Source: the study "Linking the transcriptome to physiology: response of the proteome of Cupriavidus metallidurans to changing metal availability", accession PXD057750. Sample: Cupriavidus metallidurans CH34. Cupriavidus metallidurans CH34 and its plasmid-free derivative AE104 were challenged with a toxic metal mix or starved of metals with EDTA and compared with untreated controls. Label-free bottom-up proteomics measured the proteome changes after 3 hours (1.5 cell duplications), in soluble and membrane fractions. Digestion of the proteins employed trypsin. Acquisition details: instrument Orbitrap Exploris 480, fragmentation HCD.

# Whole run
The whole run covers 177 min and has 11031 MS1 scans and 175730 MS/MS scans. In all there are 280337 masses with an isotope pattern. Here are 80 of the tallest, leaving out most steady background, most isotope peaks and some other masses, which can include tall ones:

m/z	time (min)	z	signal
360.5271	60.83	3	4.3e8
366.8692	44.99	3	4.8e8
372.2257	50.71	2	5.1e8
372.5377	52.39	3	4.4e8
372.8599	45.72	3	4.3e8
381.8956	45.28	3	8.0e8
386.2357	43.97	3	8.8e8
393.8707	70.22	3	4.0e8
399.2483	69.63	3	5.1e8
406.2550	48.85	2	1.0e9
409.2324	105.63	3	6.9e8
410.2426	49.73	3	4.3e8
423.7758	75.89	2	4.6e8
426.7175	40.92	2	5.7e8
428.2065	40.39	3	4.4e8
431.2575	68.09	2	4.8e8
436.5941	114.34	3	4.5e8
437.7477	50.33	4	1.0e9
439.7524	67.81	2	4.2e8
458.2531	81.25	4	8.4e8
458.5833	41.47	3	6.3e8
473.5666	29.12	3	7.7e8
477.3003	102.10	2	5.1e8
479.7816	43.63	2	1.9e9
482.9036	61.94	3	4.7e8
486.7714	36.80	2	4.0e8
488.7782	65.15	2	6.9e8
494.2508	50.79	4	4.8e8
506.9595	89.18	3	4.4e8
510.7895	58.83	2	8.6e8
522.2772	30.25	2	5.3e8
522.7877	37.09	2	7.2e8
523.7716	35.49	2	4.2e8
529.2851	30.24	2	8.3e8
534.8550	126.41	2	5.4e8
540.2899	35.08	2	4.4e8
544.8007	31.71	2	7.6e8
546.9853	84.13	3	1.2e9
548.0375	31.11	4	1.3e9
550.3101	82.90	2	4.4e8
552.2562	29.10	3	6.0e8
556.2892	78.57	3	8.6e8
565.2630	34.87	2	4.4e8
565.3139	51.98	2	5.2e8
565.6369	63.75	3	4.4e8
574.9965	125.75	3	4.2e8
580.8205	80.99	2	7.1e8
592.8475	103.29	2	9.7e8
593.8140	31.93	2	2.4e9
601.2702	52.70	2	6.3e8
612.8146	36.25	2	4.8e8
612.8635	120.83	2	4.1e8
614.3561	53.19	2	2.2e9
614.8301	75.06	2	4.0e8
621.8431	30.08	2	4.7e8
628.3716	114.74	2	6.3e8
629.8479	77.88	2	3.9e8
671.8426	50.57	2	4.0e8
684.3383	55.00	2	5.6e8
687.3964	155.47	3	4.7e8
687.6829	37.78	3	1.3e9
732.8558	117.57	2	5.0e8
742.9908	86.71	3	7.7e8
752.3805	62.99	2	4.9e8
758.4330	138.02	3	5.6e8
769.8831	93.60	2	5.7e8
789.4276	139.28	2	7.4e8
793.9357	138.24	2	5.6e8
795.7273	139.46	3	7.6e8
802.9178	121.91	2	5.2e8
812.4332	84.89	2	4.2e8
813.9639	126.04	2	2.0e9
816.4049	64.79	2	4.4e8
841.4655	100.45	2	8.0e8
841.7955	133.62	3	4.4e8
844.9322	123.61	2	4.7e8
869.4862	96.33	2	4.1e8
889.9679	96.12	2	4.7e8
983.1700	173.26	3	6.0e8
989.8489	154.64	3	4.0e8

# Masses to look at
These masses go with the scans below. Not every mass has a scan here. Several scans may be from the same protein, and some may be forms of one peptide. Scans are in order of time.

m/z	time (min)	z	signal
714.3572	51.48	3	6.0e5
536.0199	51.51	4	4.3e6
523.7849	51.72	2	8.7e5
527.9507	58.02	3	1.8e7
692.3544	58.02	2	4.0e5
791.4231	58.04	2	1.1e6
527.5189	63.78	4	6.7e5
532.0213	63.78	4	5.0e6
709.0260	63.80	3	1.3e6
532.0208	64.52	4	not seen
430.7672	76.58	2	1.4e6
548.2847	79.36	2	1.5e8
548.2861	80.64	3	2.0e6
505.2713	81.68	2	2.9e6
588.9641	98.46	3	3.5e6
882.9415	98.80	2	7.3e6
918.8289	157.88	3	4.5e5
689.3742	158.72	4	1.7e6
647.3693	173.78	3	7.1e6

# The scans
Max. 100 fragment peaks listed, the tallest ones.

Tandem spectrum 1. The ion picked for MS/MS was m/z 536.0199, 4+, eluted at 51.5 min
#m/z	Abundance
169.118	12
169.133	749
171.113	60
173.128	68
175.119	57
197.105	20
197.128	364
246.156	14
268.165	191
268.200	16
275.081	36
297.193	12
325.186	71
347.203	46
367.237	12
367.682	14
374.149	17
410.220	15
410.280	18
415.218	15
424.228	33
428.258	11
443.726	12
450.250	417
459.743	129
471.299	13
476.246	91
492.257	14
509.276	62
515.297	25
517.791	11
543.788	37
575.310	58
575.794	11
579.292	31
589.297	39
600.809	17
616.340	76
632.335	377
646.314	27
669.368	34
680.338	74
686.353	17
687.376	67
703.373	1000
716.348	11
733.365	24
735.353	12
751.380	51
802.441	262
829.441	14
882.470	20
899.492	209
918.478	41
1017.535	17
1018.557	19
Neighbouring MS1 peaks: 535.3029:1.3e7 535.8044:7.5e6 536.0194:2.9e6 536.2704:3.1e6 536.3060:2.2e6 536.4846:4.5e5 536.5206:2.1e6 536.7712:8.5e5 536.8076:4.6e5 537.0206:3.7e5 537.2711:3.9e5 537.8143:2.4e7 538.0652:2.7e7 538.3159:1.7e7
Peak assignments:
y1 +R	175.119
y4 +AM(ox)V	492.257
y5 +S	579.292
y6 +T	680.338
y7 +A	751.380
b7²⁺	367.682
b8²⁺ +L	424.228
b9 +A	918.478
b9²⁺	459.743
b10 +V	1017.535
b10²⁺	509.276
b11²⁺ +C(cam)	589.297
b12²⁺ +N	646.314
y5-CH4SO	515.297
y6-CH4SO	616.340
y7-CH4SO	687.376
y7-H2O	733.365
b7-H2O	716.348
b8-H2O	829.441
b8-H2O²⁺	415.218
a2	173.128
Peptide call: SLGHTHTLAVC(cam)NVATSAM(ox)VR - probable, 90%
Protein: Glutamine--fructose-6-phosphate aminotransferase [isomerizing] (glmS, Q1LS03)

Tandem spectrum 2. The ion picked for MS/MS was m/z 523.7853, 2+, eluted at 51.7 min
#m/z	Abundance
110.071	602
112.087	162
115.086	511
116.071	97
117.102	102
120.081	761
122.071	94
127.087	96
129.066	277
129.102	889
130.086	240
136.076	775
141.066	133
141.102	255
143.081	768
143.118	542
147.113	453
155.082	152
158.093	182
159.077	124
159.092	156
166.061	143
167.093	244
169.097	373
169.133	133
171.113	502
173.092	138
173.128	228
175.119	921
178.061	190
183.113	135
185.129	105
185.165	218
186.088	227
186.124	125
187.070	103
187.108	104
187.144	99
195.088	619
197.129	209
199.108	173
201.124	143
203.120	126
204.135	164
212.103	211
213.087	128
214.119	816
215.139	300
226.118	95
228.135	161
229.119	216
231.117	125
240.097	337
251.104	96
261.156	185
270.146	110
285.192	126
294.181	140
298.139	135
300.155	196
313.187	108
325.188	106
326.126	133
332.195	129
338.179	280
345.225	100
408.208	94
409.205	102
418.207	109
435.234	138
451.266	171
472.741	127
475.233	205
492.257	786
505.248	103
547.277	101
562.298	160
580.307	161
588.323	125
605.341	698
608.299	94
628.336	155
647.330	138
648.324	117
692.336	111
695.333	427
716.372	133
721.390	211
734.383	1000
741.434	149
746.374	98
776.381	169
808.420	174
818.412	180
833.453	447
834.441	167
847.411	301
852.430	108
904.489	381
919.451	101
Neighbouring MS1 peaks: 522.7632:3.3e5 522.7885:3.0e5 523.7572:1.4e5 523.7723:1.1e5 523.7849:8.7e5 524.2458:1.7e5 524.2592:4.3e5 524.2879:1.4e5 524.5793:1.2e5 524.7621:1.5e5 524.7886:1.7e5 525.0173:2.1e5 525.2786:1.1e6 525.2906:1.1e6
Peak assignments:
y1 +R	175.119
y2 +Y	338.179
y3 +P	435.234
y4 +G	492.257
y5 +L	605.341
y6 +E	734.383
y7 +V	833.453
y8 +A	904.489
b2 +AA	143.081
b3 +A	214.119
b4 +V	313.187
y1-NH3	158.093
y3-NH3	418.207
y4-NH3	475.233
y6-H2O	716.372
a2	115.086
a3	186.124
a4	285.192
AVE internal	300.155
immonium R-NH3	112.087
immonium Y	136.076
Peptide call: AAAVELGPYR - confident, 99%
Protein: Glutamine--fructose-6-phosphate aminotransferase [isomerizing] (glmS, Q1LS03)

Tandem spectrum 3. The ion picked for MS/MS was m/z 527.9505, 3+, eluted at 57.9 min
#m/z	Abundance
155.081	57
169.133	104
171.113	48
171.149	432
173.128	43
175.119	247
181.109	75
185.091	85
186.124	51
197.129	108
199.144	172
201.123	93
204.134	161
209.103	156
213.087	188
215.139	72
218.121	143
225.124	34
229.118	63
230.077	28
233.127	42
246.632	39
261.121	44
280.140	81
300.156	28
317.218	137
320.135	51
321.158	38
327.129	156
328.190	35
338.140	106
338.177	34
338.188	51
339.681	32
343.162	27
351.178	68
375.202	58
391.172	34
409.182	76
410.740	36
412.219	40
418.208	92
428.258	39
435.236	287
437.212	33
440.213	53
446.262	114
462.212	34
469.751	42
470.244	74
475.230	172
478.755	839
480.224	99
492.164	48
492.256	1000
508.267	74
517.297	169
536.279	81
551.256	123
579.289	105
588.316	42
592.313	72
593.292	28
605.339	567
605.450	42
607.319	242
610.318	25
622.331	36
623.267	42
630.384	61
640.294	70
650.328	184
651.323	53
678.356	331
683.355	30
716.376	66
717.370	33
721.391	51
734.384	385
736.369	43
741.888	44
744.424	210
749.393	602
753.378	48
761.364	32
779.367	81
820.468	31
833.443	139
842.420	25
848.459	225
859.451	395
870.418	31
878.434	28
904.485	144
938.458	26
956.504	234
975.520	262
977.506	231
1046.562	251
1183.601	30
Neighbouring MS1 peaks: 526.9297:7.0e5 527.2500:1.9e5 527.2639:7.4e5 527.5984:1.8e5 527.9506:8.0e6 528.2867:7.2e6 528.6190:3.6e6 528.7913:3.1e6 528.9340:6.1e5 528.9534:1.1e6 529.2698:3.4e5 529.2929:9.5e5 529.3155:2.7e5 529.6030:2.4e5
Relative to scan 2, this peptide measures about 535.27 Da heavier. Recurring here: that scan's y1, y2, y3, y4, y5, y6, y7 and y8. Shifted by that mass: scan 2's b2 to 678.356 (b7 here), b3 to 749.393 (b8 here), b4 to 848.459 (b9 here).
Peak assignments:
y1 +R	175.119
y2 +Y	338.177
y3 +P	435.236
y3²⁺	218.121
y4 +G	492.256
y4²⁺	246.632
y5 +L	605.339
y6 +E	734.384
y7 +V	833.443
y8 +A	904.485
y9 +A	975.520
y10 +A	1046.562
y11²⁺ +H	592.313
y14²⁺ +VEA	741.888
b2 +VV	199.144
b3 +E	328.190
b5 +AH	536.279
b6 +A	607.319
b7 +A	678.356
b7²⁺	339.681
b8 +A	749.393
b8²⁺	375.202
b9 +V	848.459
b10 +E	977.506
y2-NH3	321.158
y3-NH3	418.208
y4-NH3	475.230
y5-NH3	588.316
y6-H2O	716.376
y13-H2O²⁺	683.355
a2	171.149
a9	820.468
GP internal	155.081
AV internal	171.113
AH-CO internal	181.109
VE-CO internal	201.123
AH internal	209.103
VE internal	229.118
PY-CO internal	233.127
PY internal	261.121
AHA internal	280.140
VEA internal	300.156
AHAA internal	351.178
EAHA internal	409.182
VEAH internal	437.212
Peptide call: VVEAHAAAVELGPYR - confident, 99%
Protein: Glutamine--fructose-6-phosphate aminotransferase [isomerizing] (glmS, Q1LS03)
Probably mixed in: VPDNLAELGK [z=2] - b2 197.129, y2 204.134, y3 317.218, y4 446.262, y5 517.297, b6 610.318, y6 630.384, y7 744.424, y8 859.451, y9 956.504

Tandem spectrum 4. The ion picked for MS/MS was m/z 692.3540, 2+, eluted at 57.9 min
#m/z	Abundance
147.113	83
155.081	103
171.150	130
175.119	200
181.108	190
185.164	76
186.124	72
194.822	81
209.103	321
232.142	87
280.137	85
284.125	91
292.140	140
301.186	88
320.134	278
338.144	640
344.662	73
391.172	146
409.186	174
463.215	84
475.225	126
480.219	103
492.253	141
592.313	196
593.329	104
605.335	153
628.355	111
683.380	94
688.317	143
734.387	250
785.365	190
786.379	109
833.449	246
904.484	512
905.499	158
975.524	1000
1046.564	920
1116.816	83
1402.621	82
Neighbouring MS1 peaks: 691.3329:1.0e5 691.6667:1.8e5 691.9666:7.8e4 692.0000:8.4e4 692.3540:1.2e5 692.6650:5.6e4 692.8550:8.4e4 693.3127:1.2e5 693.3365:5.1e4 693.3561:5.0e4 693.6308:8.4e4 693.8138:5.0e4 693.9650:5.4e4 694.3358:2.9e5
Compared with scan 3, this peptide measures about 198.14 Da lighter. The two peak together, so the shorter may have broken off the longer in the ion source. Shared peaks include that scan's y4, y5, y6, y7, y8, y9, y10 and y11²⁺. Moved by the same mass: scan 3's b5 to 338.144 (b3 here), b6 to 409.186 (b4 here), b7 to 480.219 (b5 here).
Peak assignments:
y1 +R	175.119
y4 +GPY	492.253
y5 +L	605.335
y6 +E	734.387
y7 +V	833.449
y8 +A	904.484
y9 +A	975.524
y10 +A	1046.564
y11²⁺ +H	592.313
b3 +EAH	338.144
b4 +A	409.186
b5 +A	480.219
y4-NH3	475.225
b3-H2O	320.134
b4-H2O	391.172
GP internal	155.081
AH-CO internal	181.108
AH internal	209.103
AHA internal	280.137
Peptide call: EAHAAAVELGPYR - confident, 99%
Protein: Glutamine--fructose-6-phosphate aminotransferase [isomerizing] (glmS, Q1LS03)

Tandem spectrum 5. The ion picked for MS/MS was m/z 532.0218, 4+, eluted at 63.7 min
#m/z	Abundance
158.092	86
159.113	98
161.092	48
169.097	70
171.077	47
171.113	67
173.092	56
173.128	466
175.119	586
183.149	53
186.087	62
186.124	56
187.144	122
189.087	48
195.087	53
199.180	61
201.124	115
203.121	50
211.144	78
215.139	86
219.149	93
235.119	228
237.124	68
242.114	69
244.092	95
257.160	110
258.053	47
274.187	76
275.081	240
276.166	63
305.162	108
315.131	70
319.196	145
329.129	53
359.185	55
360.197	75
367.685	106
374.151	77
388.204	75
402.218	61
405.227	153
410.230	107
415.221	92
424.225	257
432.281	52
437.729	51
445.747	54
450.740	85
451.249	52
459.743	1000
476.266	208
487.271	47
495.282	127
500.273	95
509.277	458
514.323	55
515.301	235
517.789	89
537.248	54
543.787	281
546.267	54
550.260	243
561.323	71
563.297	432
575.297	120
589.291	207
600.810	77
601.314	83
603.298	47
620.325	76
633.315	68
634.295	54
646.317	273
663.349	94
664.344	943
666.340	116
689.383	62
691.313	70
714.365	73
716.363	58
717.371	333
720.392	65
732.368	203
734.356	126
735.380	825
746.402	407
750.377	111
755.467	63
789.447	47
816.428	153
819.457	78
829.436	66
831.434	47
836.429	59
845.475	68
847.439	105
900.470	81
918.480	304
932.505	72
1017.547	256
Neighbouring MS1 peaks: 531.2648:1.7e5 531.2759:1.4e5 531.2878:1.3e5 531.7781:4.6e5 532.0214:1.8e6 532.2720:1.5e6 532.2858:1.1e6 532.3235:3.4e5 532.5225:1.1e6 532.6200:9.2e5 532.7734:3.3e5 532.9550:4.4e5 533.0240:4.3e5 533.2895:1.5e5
Compared with scan 1, the neutral mass is about 15.99 Da lighter. Recurring here: that scan's b8²⁺, b9, b9²⁺, b10, b10²⁺, b11²⁺, b12²⁺ and y1. Moved by the same mass: scan 1's y4 to 476.266, y5 to 563.297, y6 to 664.344, y7 to 735.380.
Peak assignments:
y1 +R	175.119
y2 +V	274.187
y3 +M	405.227
y3²⁺	203.121
y4 +A	476.266
y5 +S	563.297
y6 +T	664.344
y7 +A	735.380
b2 +SL	201.124
b6	633.315
b7 +T	734.356
b7²⁺	367.685
b8 +L	847.439
b8²⁺	424.225
b9 +A	918.480
b9²⁺	459.743
b10 +V	1017.547
b10²⁺	509.277
b11²⁺ +C(cam)	589.291
b12²⁺ +N	646.317
y1-NH3	158.092
y2-NH3	257.160
y3-NH3	388.204
y5-NH3	546.267
y7-H2O	717.371
y7-H2O²⁺	359.185
b8-H2O	829.436
b8-H2O²⁺	415.221
b9-H2O	900.470
b9-H2O²⁺	450.740
b10-H2O²⁺	500.273
a2	173.128
TS-CO internal	161.092
TS-H2O internal	171.077
LG internal	171.113
AT internal	173.092
TL-CO internal	187.144
TS internal	189.087
GH internal	195.087
TL internal	215.139
C(cam)N internal	275.081
VC(cam)N internal	374.151
Peptide call: SLGHTHTLAVC(cam)NVATSAMVR - confident, 99%
Protein: Glutamine--fructose-6-phosphate aminotransferase [isomerizing] (glmS, Q1LS03)
Probably mixed in: HPSEVLSVGQEITAK [z=3] - b2 235.119, y3 319.196, y4 432.281, b5 550.260, y5 561.323, b6 663.349, y6 689.383, y7 746.402, b7 750.377, y8 845.475, y9 932.505

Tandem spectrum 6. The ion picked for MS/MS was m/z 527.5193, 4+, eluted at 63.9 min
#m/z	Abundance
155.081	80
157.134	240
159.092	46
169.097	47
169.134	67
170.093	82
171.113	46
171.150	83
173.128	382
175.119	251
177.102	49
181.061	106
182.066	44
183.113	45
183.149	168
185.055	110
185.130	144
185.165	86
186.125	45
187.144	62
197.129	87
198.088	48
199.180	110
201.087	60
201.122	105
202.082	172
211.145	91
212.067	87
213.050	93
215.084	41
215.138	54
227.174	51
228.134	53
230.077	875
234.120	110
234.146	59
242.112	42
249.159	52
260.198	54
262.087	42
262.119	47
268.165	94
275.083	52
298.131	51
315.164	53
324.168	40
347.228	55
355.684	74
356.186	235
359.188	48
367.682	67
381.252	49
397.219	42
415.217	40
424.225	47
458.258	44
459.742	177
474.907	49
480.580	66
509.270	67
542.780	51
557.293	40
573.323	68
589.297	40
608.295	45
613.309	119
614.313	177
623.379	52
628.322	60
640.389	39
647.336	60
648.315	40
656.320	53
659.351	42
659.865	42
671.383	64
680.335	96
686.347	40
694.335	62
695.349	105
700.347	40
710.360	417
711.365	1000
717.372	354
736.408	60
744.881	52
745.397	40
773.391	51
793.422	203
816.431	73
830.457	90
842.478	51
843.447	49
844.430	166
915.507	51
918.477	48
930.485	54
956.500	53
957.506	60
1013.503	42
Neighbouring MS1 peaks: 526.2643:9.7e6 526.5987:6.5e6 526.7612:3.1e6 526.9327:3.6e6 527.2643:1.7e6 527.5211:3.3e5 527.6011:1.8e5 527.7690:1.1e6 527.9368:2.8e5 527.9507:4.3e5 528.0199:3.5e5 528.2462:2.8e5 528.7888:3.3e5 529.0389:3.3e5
Peak assignments:
y1 +R	175.119
y7	717.372
y7²⁺	359.188
y8 +V	816.431
y9 +N	930.485
b2 +SL	201.122
b7²⁺	367.682
b8²⁺ +L	424.225
b9 +A	918.477
b9²⁺	459.742
b10²⁺ +V	509.270
b11²⁺ +C(cam)	589.297
y6-H2O	628.322
y7-NH3	700.347
b2-H2O	183.113
b8-H2O²⁺	415.217
a2	173.128
Peptide call: SLGHTHTLAVC(cam)NVAT(-h2o)SAMVR - unlikely, 20%; or SLGHTHTLAVC(cam)NVATS(-h2o)AMVR - unlikely, 10%; or another sequence or form - likely, 70%
Protein: Glutamine--fructose-6-phosphate aminotransferase [isomerizing] (glmS, Q1LS03), if the peptide is right

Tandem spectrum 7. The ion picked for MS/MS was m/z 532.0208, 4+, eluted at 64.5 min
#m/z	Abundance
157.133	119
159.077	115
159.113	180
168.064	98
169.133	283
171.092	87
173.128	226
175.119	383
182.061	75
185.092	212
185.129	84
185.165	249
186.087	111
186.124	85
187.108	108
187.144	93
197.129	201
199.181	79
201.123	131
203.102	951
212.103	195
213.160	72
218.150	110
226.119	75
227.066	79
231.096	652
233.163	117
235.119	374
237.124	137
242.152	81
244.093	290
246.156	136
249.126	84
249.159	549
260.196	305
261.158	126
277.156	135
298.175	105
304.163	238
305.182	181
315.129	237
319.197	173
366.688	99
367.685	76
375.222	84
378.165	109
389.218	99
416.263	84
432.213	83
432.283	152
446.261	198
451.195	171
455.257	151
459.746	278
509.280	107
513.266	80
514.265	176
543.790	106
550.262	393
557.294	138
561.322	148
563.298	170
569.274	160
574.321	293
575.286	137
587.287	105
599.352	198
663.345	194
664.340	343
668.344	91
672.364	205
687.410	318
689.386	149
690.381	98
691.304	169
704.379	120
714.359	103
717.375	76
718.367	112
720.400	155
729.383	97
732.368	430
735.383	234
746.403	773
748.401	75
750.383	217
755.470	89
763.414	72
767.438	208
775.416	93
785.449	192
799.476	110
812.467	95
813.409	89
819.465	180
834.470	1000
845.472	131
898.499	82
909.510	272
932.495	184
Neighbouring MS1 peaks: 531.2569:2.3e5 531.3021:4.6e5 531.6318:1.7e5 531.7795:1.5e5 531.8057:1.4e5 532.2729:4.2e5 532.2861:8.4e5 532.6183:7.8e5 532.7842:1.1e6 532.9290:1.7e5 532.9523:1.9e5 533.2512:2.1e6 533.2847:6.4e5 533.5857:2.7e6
Same precursor as scan 5. The peaks in common include that scan's b2, b7²⁺, b9²⁺, b10²⁺, y1, y5, y6 and y7.
Peak assignments:
y1 +R	175.119
y5	563.298
y6 +T	664.340
y7 +A	735.383
b2 +SL	201.123
b7²⁺	367.685
b9²⁺ +LA	459.746
b10²⁺ +V	509.280
y7-H2O	717.375
y7-NH3	718.367
a2	173.128
Peptide call: SLGHTHTLAVC(cam)NVATSAMVR - probable, 90%
Protein: Glutamine--fructose-6-phosphate aminotransferase [isomerizing] (glmS, Q1LS03)
Probably mixed in: HPSEVLSVGQEITAK [z=3] - y2 218.150, b2 235.119, y3 319.197, y4 432.283, b4 451.195, b5 550.262, y5 561.322, b6 663.345, y6 689.386, y7 746.403, b7 750.383, y8 845.472

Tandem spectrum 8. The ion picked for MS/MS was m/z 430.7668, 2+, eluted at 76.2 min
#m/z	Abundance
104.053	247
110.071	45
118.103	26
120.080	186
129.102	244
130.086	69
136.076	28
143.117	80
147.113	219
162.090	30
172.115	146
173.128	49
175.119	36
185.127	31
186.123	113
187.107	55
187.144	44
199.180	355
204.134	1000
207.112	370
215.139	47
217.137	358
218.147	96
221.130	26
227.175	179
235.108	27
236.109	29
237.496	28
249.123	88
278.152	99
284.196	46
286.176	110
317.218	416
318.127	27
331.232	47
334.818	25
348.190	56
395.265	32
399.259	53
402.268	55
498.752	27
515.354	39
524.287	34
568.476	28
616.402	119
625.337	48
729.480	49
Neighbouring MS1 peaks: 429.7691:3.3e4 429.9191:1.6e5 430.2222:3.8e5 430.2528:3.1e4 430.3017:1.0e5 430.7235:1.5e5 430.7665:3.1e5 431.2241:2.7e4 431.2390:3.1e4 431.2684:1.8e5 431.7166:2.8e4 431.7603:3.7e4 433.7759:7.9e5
Peak assignments:
y1 +K	147.113
y2 +A	218.147
y3 +L	331.232
y4 +A	402.268
y5 +L	515.354
y6 +T	616.402
y7 +L	729.480
y1-H2O	129.102
y1-NH3	130.086
a2	217.137
TLA internal	286.176
LTLA internal	399.259
immonium M	104.053
Peptide call: MLTLALAK - confident, 99%
Protein: Glutamine--fructose-6-phosphate aminotransferase [isomerizing] (glmS, Q1LS03)

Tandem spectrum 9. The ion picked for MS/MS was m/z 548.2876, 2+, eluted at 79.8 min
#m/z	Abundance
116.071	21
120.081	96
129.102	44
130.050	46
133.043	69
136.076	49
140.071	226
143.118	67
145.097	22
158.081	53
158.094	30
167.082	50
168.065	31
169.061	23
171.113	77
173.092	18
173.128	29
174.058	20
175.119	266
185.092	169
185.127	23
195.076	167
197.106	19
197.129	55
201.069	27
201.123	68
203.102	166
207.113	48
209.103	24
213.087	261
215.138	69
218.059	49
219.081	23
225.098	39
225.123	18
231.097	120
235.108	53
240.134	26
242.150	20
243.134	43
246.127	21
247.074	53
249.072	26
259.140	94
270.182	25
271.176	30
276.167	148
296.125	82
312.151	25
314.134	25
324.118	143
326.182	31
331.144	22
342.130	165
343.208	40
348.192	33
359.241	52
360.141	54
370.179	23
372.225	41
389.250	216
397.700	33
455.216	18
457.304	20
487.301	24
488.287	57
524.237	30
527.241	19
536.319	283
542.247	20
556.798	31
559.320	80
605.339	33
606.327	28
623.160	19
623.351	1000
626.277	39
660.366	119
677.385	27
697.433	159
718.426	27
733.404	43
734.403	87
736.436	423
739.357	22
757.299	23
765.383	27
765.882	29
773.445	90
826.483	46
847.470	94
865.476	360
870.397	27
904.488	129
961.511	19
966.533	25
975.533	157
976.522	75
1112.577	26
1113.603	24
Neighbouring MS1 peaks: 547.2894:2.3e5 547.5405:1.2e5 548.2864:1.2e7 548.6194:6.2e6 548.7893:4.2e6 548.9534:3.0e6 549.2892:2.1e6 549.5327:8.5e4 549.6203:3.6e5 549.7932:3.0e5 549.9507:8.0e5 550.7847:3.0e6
Peak assignments:
y1 +R	175.119
y2 +T	276.167
y3 +L	389.250
y4 +F	536.319
y5 +S	623.351
y6 +L	736.436
y7 +E	865.476
y8 +T	966.533
b2 +ET	231.097
b3 +E	360.141
y1-NH3	158.094
y2-NH3	259.140
y3-NH3	372.225
y5-H2O	605.339
y5-NH3	606.327
y6-H2O	718.426
y7-H2O	847.470
b2-H2O	213.087
b3-H2O	342.130
b4-H2O	455.216
b5-H2O	542.247
a2	203.102
LS-CO internal	173.128
LT-H2O internal	197.129
LS internal	201.123
SF-CO internal	207.113
LT internal	215.138
EL-H2O internal	225.123
SF internal	235.108
EL internal	243.134
LSF internal	348.192
immonium F	120.081
Peptide call: ETELSFLTR - confident, 99%
Protein: Glutamine--fructose-6-phosphate aminotransferase [isomerizing] (glmS, Q1LS03)

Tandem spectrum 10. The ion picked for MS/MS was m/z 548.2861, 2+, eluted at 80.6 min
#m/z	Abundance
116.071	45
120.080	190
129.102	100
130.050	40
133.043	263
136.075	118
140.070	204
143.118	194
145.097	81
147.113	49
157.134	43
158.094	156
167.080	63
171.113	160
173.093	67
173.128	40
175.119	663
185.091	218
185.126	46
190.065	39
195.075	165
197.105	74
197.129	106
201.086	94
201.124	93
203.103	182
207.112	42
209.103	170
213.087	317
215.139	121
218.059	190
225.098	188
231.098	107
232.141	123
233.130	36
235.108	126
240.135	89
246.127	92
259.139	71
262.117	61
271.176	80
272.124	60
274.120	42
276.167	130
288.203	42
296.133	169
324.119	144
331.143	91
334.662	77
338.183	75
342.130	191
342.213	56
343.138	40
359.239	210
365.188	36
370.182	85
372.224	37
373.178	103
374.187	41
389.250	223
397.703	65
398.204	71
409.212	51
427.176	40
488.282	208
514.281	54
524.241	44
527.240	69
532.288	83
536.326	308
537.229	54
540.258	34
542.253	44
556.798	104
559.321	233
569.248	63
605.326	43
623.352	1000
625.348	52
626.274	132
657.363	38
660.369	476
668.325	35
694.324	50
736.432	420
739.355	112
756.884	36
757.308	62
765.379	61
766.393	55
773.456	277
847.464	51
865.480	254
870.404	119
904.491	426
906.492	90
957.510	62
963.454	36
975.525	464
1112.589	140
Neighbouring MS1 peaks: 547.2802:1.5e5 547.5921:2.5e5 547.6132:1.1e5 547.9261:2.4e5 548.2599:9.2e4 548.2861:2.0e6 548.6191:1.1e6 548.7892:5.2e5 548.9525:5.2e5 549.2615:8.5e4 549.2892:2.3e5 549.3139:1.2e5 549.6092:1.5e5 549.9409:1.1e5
Same precursor as scan 9. Shared peaks include that scan's b2, y1, y2, y3, y4, y5, y6 and y7.
Peak assignments:
y1 +R	175.119
y2 +T	276.167
y3 +L	389.250
y4 +F	536.326
y5 +S	623.352
y6 +L	736.432
y7 +E	865.480
b2 +ET	231.098
y1-NH3	158.094
y2-NH3	259.139
y3-NH3	372.224
y7-H2O	847.464
b2-H2O	213.087
b3-H2O	342.130
b5-H2O	542.253
a2	203.103
immonium F	120.080
Peptide call: ETELSFLTR - confident, 99%
Protein: Glutamine--fructose-6-phosphate aminotransferase [isomerizing] (glmS, Q1LS03)
Probably mixed in: LGC(cam)LSHAMLTAEAIR [z=3] - b2 171.113, y2 288.203, b3 331.143, y3 359.239, y4 488.282, y5 559.321, y6 660.369, b7 739.355, y7 773.456, y8 904.491, y9 975.525, y10 1112.589

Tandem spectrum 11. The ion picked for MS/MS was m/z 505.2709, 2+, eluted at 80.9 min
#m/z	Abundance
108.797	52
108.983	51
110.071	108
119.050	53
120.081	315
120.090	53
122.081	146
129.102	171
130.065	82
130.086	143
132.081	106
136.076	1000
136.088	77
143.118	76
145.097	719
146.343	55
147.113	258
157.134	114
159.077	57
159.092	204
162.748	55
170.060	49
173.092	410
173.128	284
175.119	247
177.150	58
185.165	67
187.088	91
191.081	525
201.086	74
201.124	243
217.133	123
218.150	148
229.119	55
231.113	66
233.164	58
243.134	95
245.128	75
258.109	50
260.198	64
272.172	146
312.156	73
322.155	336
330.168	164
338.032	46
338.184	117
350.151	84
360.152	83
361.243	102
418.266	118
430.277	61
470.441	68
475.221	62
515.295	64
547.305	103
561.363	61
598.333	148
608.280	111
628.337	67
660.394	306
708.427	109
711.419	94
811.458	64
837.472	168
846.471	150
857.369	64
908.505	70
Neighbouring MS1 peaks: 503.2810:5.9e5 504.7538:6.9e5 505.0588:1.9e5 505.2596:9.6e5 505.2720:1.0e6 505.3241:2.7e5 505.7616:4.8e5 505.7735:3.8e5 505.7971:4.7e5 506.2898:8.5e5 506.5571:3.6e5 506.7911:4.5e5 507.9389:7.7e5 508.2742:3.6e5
Peak assignments:
y1 +K	147.113
y2 +A	218.150
y4 +SI	418.266
y5 +E	547.305
y6 +L	660.394
y7 +W	846.471
b2 +YW	350.151
y1-H2O	129.102
y1-NH3	130.086
y2-NH3	201.124
a2	322.155
LES-H2O internal	312.156
LES internal	330.168
immonium Y	136.076
immonium W	159.092
Peptide call: YWLESIAK - confident, 99%
Protein: Glutamine--fructose-6-phosphate aminotransferase [isomerizing] (glmS, Q1LS03)
Probably mixed in: TAEFTVTLK [z=2] - b2 173.092, y2 260.198, y3 361.243, y5 561.363, y6 708.427, y7 837.472, y8 908.505

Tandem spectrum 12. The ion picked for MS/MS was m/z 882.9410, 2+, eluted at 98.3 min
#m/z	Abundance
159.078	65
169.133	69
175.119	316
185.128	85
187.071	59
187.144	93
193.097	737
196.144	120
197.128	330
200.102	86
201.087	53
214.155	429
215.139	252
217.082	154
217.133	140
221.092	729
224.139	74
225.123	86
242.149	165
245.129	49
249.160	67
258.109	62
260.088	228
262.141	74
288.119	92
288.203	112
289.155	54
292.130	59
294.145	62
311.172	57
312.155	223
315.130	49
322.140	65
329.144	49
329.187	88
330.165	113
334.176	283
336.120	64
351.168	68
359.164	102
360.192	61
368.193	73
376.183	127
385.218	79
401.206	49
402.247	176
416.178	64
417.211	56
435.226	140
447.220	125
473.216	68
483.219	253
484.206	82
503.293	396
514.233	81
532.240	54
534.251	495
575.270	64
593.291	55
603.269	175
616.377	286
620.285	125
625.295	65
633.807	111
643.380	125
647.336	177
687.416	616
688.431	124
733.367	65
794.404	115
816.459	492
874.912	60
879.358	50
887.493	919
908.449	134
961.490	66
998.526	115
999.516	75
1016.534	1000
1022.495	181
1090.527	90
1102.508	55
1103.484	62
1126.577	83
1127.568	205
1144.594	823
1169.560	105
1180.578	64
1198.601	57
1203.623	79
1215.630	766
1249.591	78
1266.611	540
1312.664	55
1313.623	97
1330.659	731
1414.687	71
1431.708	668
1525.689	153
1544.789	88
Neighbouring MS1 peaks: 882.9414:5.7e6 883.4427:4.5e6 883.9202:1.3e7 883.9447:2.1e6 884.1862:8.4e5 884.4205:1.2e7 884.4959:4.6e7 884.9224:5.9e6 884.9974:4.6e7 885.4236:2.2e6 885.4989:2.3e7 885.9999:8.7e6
Peak assignments:
y1 +R	175.119
y2 +L	288.203
y3 +N	402.247
y4 +T	503.293
y5 +L	616.377
y6 +A	687.416
y7 +E	816.459
y8 +A	887.493
y9 +E	1016.534
y10 +Q	1144.594
y11 +A	1215.630
y12 +D	1330.659
y13 +T	1431.708
y14 +L	1544.789
b2 +GY	221.092
b3 +L	334.176
b4 +T	435.226
y3-NH3	385.218
y9-H2O	998.526
y9-NH3	999.516
y10-H2O	1126.577
y10-NH3	1127.568
y11-NH3	1198.601
y12-NH3	1313.623
y13-NH3	1414.687
b4-H2O	417.211
b5-H2O	532.240
a2	193.097
DA-CO internal	159.078
AL internal	185.128
DA internal	187.071
LT-CO internal	187.144
LT-H2O internal	197.128
AQ internal	200.102
EA internal	201.087
LT internal	215.139
TD internal	217.082
QE internal	258.109
TDA internal	288.119
LTD-H2O internal	312.155
DAQ internal	315.130
AQE internal	329.144
LTD internal	330.165
LTDA internal	401.206
TDAQ internal	416.178
Peptide call: GYLTDAQEAEALTNLR - confident, 99%
Protein: Glutamine--fructose-6-phosphate aminotransferase [isomerizing] (glmS, Q1LS03)
Probably mixed in: QLSGDPFNNFISANDK [z=2] - b2 242.149, y2 262.141, y3 376.183, y4 447.220, y5 534.251, y6 647.336, y7 794.404, y8 908.449, y9 1022.495, y10 1169.560, y11 1266.611, y14 1525.689

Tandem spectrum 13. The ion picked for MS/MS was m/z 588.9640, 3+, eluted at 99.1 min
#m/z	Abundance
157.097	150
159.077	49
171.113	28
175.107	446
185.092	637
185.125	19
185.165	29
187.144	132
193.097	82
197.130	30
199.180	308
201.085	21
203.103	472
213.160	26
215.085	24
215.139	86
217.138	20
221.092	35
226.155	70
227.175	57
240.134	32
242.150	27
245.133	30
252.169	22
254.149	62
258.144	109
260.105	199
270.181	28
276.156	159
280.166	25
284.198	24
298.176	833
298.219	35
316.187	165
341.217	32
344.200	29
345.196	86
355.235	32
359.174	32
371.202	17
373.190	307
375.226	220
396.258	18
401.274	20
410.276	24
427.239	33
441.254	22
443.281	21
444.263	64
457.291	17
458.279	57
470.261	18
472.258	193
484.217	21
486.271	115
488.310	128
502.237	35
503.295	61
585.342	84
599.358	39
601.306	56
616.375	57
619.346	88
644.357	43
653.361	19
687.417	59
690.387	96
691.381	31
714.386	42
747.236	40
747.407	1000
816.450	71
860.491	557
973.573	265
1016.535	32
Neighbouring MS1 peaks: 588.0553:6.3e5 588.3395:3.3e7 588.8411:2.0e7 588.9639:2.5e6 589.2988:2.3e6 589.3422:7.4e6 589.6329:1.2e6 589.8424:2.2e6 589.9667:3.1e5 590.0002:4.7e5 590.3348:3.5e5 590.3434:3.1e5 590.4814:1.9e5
Same neutral mass as scan 12, at another charge. The peaks in common include that scan's b2, y4, y5, y6, y7 and y9.
Peak assignments:
y4	503.295
y5 +L	616.375
y6 +A	687.417
y7 +E	816.450
y9 +EA	1016.535
b2 +GY	221.092
y4-NH3	486.271
y5-NH3	599.358
a2	193.097
Peptide call: GYLTDAQEAEALTNLR - probable, 90%
Protein: Glutamine--fructose-6-phosphate aminotransferase [isomerizing] (glmS, Q1LS03)
Probably mixed in: TTLIGAMLVEK [z=2] - b2 203.103, y2 276.156, b3 316.187, y3 375.226, y4 488.310, y5 619.346, y6 690.387, y7 747.407, y8 860.491, y9 973.573

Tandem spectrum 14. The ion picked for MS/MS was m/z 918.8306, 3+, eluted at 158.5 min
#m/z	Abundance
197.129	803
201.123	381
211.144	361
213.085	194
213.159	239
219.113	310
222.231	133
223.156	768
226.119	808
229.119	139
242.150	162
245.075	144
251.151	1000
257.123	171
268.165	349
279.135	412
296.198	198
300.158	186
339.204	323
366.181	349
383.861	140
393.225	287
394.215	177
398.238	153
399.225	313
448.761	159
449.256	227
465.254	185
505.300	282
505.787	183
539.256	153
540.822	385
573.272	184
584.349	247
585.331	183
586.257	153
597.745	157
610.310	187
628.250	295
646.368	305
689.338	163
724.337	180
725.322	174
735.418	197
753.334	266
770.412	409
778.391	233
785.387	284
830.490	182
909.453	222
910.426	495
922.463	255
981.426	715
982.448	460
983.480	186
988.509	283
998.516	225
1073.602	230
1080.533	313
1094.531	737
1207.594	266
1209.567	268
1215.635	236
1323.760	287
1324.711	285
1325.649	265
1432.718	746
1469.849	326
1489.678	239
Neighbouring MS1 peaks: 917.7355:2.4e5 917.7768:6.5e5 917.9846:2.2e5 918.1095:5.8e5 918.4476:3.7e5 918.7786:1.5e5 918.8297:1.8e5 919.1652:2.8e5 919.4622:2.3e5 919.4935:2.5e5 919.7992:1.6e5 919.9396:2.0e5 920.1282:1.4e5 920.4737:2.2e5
Peak assignments:
y3 +FAR	393.225
y6 +SED	724.337
y8 +AW	981.426
y9 +I	1094.531
y10 +I	1207.594
y12 +PQ	1432.718
b2 +HL	251.151
b8²⁺	399.225
b9²⁺ +V	448.761
b10²⁺ +L	505.300
b11²⁺ +A	540.822
y9-NH3²⁺	539.256
a2	223.156
PQI internal	339.204
Peptide call: HLPAALHGVLALEPQIIAWSEDFAR - probable, 90%
Protein: Glutamine--fructose-6-phosphate aminotransferase [isomerizing] (glmS, Q1LS03)

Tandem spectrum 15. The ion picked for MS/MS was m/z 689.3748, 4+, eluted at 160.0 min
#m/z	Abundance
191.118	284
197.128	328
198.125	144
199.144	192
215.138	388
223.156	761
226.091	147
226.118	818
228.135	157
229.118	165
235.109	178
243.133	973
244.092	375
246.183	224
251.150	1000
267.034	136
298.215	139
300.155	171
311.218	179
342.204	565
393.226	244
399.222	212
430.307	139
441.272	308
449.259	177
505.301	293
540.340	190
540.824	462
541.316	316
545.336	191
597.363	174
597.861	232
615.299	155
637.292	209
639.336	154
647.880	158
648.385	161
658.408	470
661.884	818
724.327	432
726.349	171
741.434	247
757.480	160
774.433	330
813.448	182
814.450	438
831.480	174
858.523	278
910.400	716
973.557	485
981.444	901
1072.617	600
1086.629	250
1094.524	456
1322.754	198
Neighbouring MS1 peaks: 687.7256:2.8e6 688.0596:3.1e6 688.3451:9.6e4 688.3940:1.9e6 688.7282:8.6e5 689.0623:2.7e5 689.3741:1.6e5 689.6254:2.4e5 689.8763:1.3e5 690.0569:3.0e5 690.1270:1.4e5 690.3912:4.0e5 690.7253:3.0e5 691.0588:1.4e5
Same neutral mass as scan 14, at another charge, but 2 min later. The peaks in common include that scan's b2, b8²⁺, b10²⁺, b11²⁺, y3, y6, y8 and y9.
Peak assignments:
y3 +FAR	393.226
y5 +ED	637.292
y6 +S	724.327
y7 +W	910.400
y8 +A	981.444
y9 +I	1094.524
b2 +HL	251.150
b8²⁺	399.222
b10²⁺ +VL	505.301
b11²⁺ +A	540.824
b12²⁺ +L	597.363
b13 +E	1322.754
b13²⁺	661.884
b15²⁺ +PQ	774.433
a2	223.156
LAL internal	298.215
b12²⁺ iso1	597.861
Peptide call: HLPAALHGVLALEPQIIAWSEDFAR - confident, 99%
Protein: Glutamine--fructose-6-phosphate aminotransferase [isomerizing] (glmS, Q1LS03)
Probably mixed in: IEVVVAENQLDTVLDAIVK [z=3] - b2 243.133, y2 246.183, b3 342.204, b4 441.272, b5 540.340, y7 757.480, y9 973.557

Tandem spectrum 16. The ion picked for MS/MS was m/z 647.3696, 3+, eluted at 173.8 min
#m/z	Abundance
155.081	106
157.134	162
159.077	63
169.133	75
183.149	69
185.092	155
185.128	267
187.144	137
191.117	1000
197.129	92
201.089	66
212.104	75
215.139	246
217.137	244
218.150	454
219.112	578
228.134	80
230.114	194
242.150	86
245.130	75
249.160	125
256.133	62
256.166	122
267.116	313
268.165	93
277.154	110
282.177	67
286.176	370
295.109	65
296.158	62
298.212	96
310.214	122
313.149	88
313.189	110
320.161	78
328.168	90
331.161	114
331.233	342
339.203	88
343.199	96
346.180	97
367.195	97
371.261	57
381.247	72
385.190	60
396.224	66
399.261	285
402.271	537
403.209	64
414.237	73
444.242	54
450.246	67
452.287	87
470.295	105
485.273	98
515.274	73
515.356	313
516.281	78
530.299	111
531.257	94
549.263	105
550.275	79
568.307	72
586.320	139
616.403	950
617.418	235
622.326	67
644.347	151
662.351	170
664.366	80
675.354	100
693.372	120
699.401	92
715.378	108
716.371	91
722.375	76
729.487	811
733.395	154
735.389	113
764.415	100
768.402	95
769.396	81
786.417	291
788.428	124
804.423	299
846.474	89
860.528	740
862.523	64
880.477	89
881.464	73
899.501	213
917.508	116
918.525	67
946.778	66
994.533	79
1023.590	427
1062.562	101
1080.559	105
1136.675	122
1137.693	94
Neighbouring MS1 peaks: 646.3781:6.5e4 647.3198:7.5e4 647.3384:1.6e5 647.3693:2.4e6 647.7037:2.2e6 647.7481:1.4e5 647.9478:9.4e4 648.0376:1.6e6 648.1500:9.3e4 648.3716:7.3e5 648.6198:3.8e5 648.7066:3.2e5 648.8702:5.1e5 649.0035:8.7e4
Compared with scan 8, the neutral mass is about 1079.57 Da heavier. Recurring here: that scan's y2, y3, y4, y5, y6 and y7.
Peak assignments:
y2 +AK	218.150
y3 +L	331.233
y4 +A	402.271
y5 +L	515.356
y6 +T	616.403
y7 +L	729.487
y8 +M	860.528
y9 +Y	1023.590
y10 +L	1136.675
b2 +AF	219.112
b3 +T	320.161
b5 +TQ	549.263
b6 +L	662.351
b7 +A	733.395
b8 +A	804.423
b9 +L	917.508
b5-H2O	531.257
b7-H2O	715.378
b8-H2O	786.417
b9-H2O	899.501
b10-H2O	1062.562
a2	191.117
LA-CO internal	157.134
LA internal	185.128
LT-CO internal	187.144
LT-H2O internal	197.129
TQ-H2O internal	212.104
LT internal	215.139
ML-CO internal	217.137
TQ internal	230.114
QL internal	242.150
ML internal	245.130
LY-CO internal	249.160
LAA internal	256.166
YM-CO internal	267.116
TLA-H2O internal	268.165
LY internal	277.154
TLA internal	286.176
YM internal	295.109
LAL internal	298.212
TTQ-H2O internal	313.149
QLA internal	313.189
MLT-H2O internal	328.168
TTQ internal	331.161
TQL internal	343.199
MLT internal	346.180
LTLA internal	399.261
TQLA internal	414.237
TTQL internal	444.242
Peptide call: AFTTQLAALYMLTLALAK - confident, 99%
Protein: Glutamine--fructose-6-phosphate aminotransferase [isomerizing] (glmS, Q1LS03)

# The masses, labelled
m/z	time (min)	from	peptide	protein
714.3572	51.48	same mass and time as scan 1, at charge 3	SLGHTHTLAVC(cam)NVATSAM(ox)VR	glmS
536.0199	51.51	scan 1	SLGHTHTLAVC(cam)NVATSAM(ox)VR	glmS
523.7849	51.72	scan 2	AAAVELGPYR	glmS
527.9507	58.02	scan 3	VVEAHAAAVELGPYR	glmS
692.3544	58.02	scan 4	EAHAAAVELGPYR	glmS
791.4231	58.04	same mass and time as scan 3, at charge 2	VVEAHAAAVELGPYR	glmS
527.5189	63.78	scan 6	SLGHTHTLAVC(cam)NVAT(-h2o)SAMVR (only a guess)	glmS, if the peptide is right
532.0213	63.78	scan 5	SLGHTHTLAVC(cam)NVATSAMVR	glmS
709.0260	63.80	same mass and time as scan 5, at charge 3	SLGHTHTLAVC(cam)NVATSAMVR	glmS
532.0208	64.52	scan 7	SLGHTHTLAVC(cam)NVATSAMVR	glmS
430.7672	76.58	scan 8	MLTLALAK	glmS
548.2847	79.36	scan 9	ETELSFLTR	glmS
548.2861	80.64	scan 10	ETELSFLTR	glmS
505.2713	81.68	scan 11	YWLESIAK	glmS
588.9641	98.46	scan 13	GYLTDAQEAEALTNLR	glmS
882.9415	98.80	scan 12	GYLTDAQEAEALTNLR	glmS
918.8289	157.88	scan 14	HLPAALHGVLALEPQIIAWSEDFAR	glmS
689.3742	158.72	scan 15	HLPAALHGVLALEPQIIAWSEDFAR	glmS
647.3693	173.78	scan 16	AFTTQLAALYMLTLALAK	glmS

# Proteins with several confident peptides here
- Scans 1, 2, 3, 4, 5, 7, 8, 9, 10, 11, 12, 13, 14, 15 and 16: 10 peptides of Glutamine--fructose-6-phosphate aminotransferase [isomerizing] (glmS, Q1LS03). These scans cover residues 241-255, 315-322, 367-395, 407-424 and 427-467 of its 612 residues. Scan 6 may belong here too.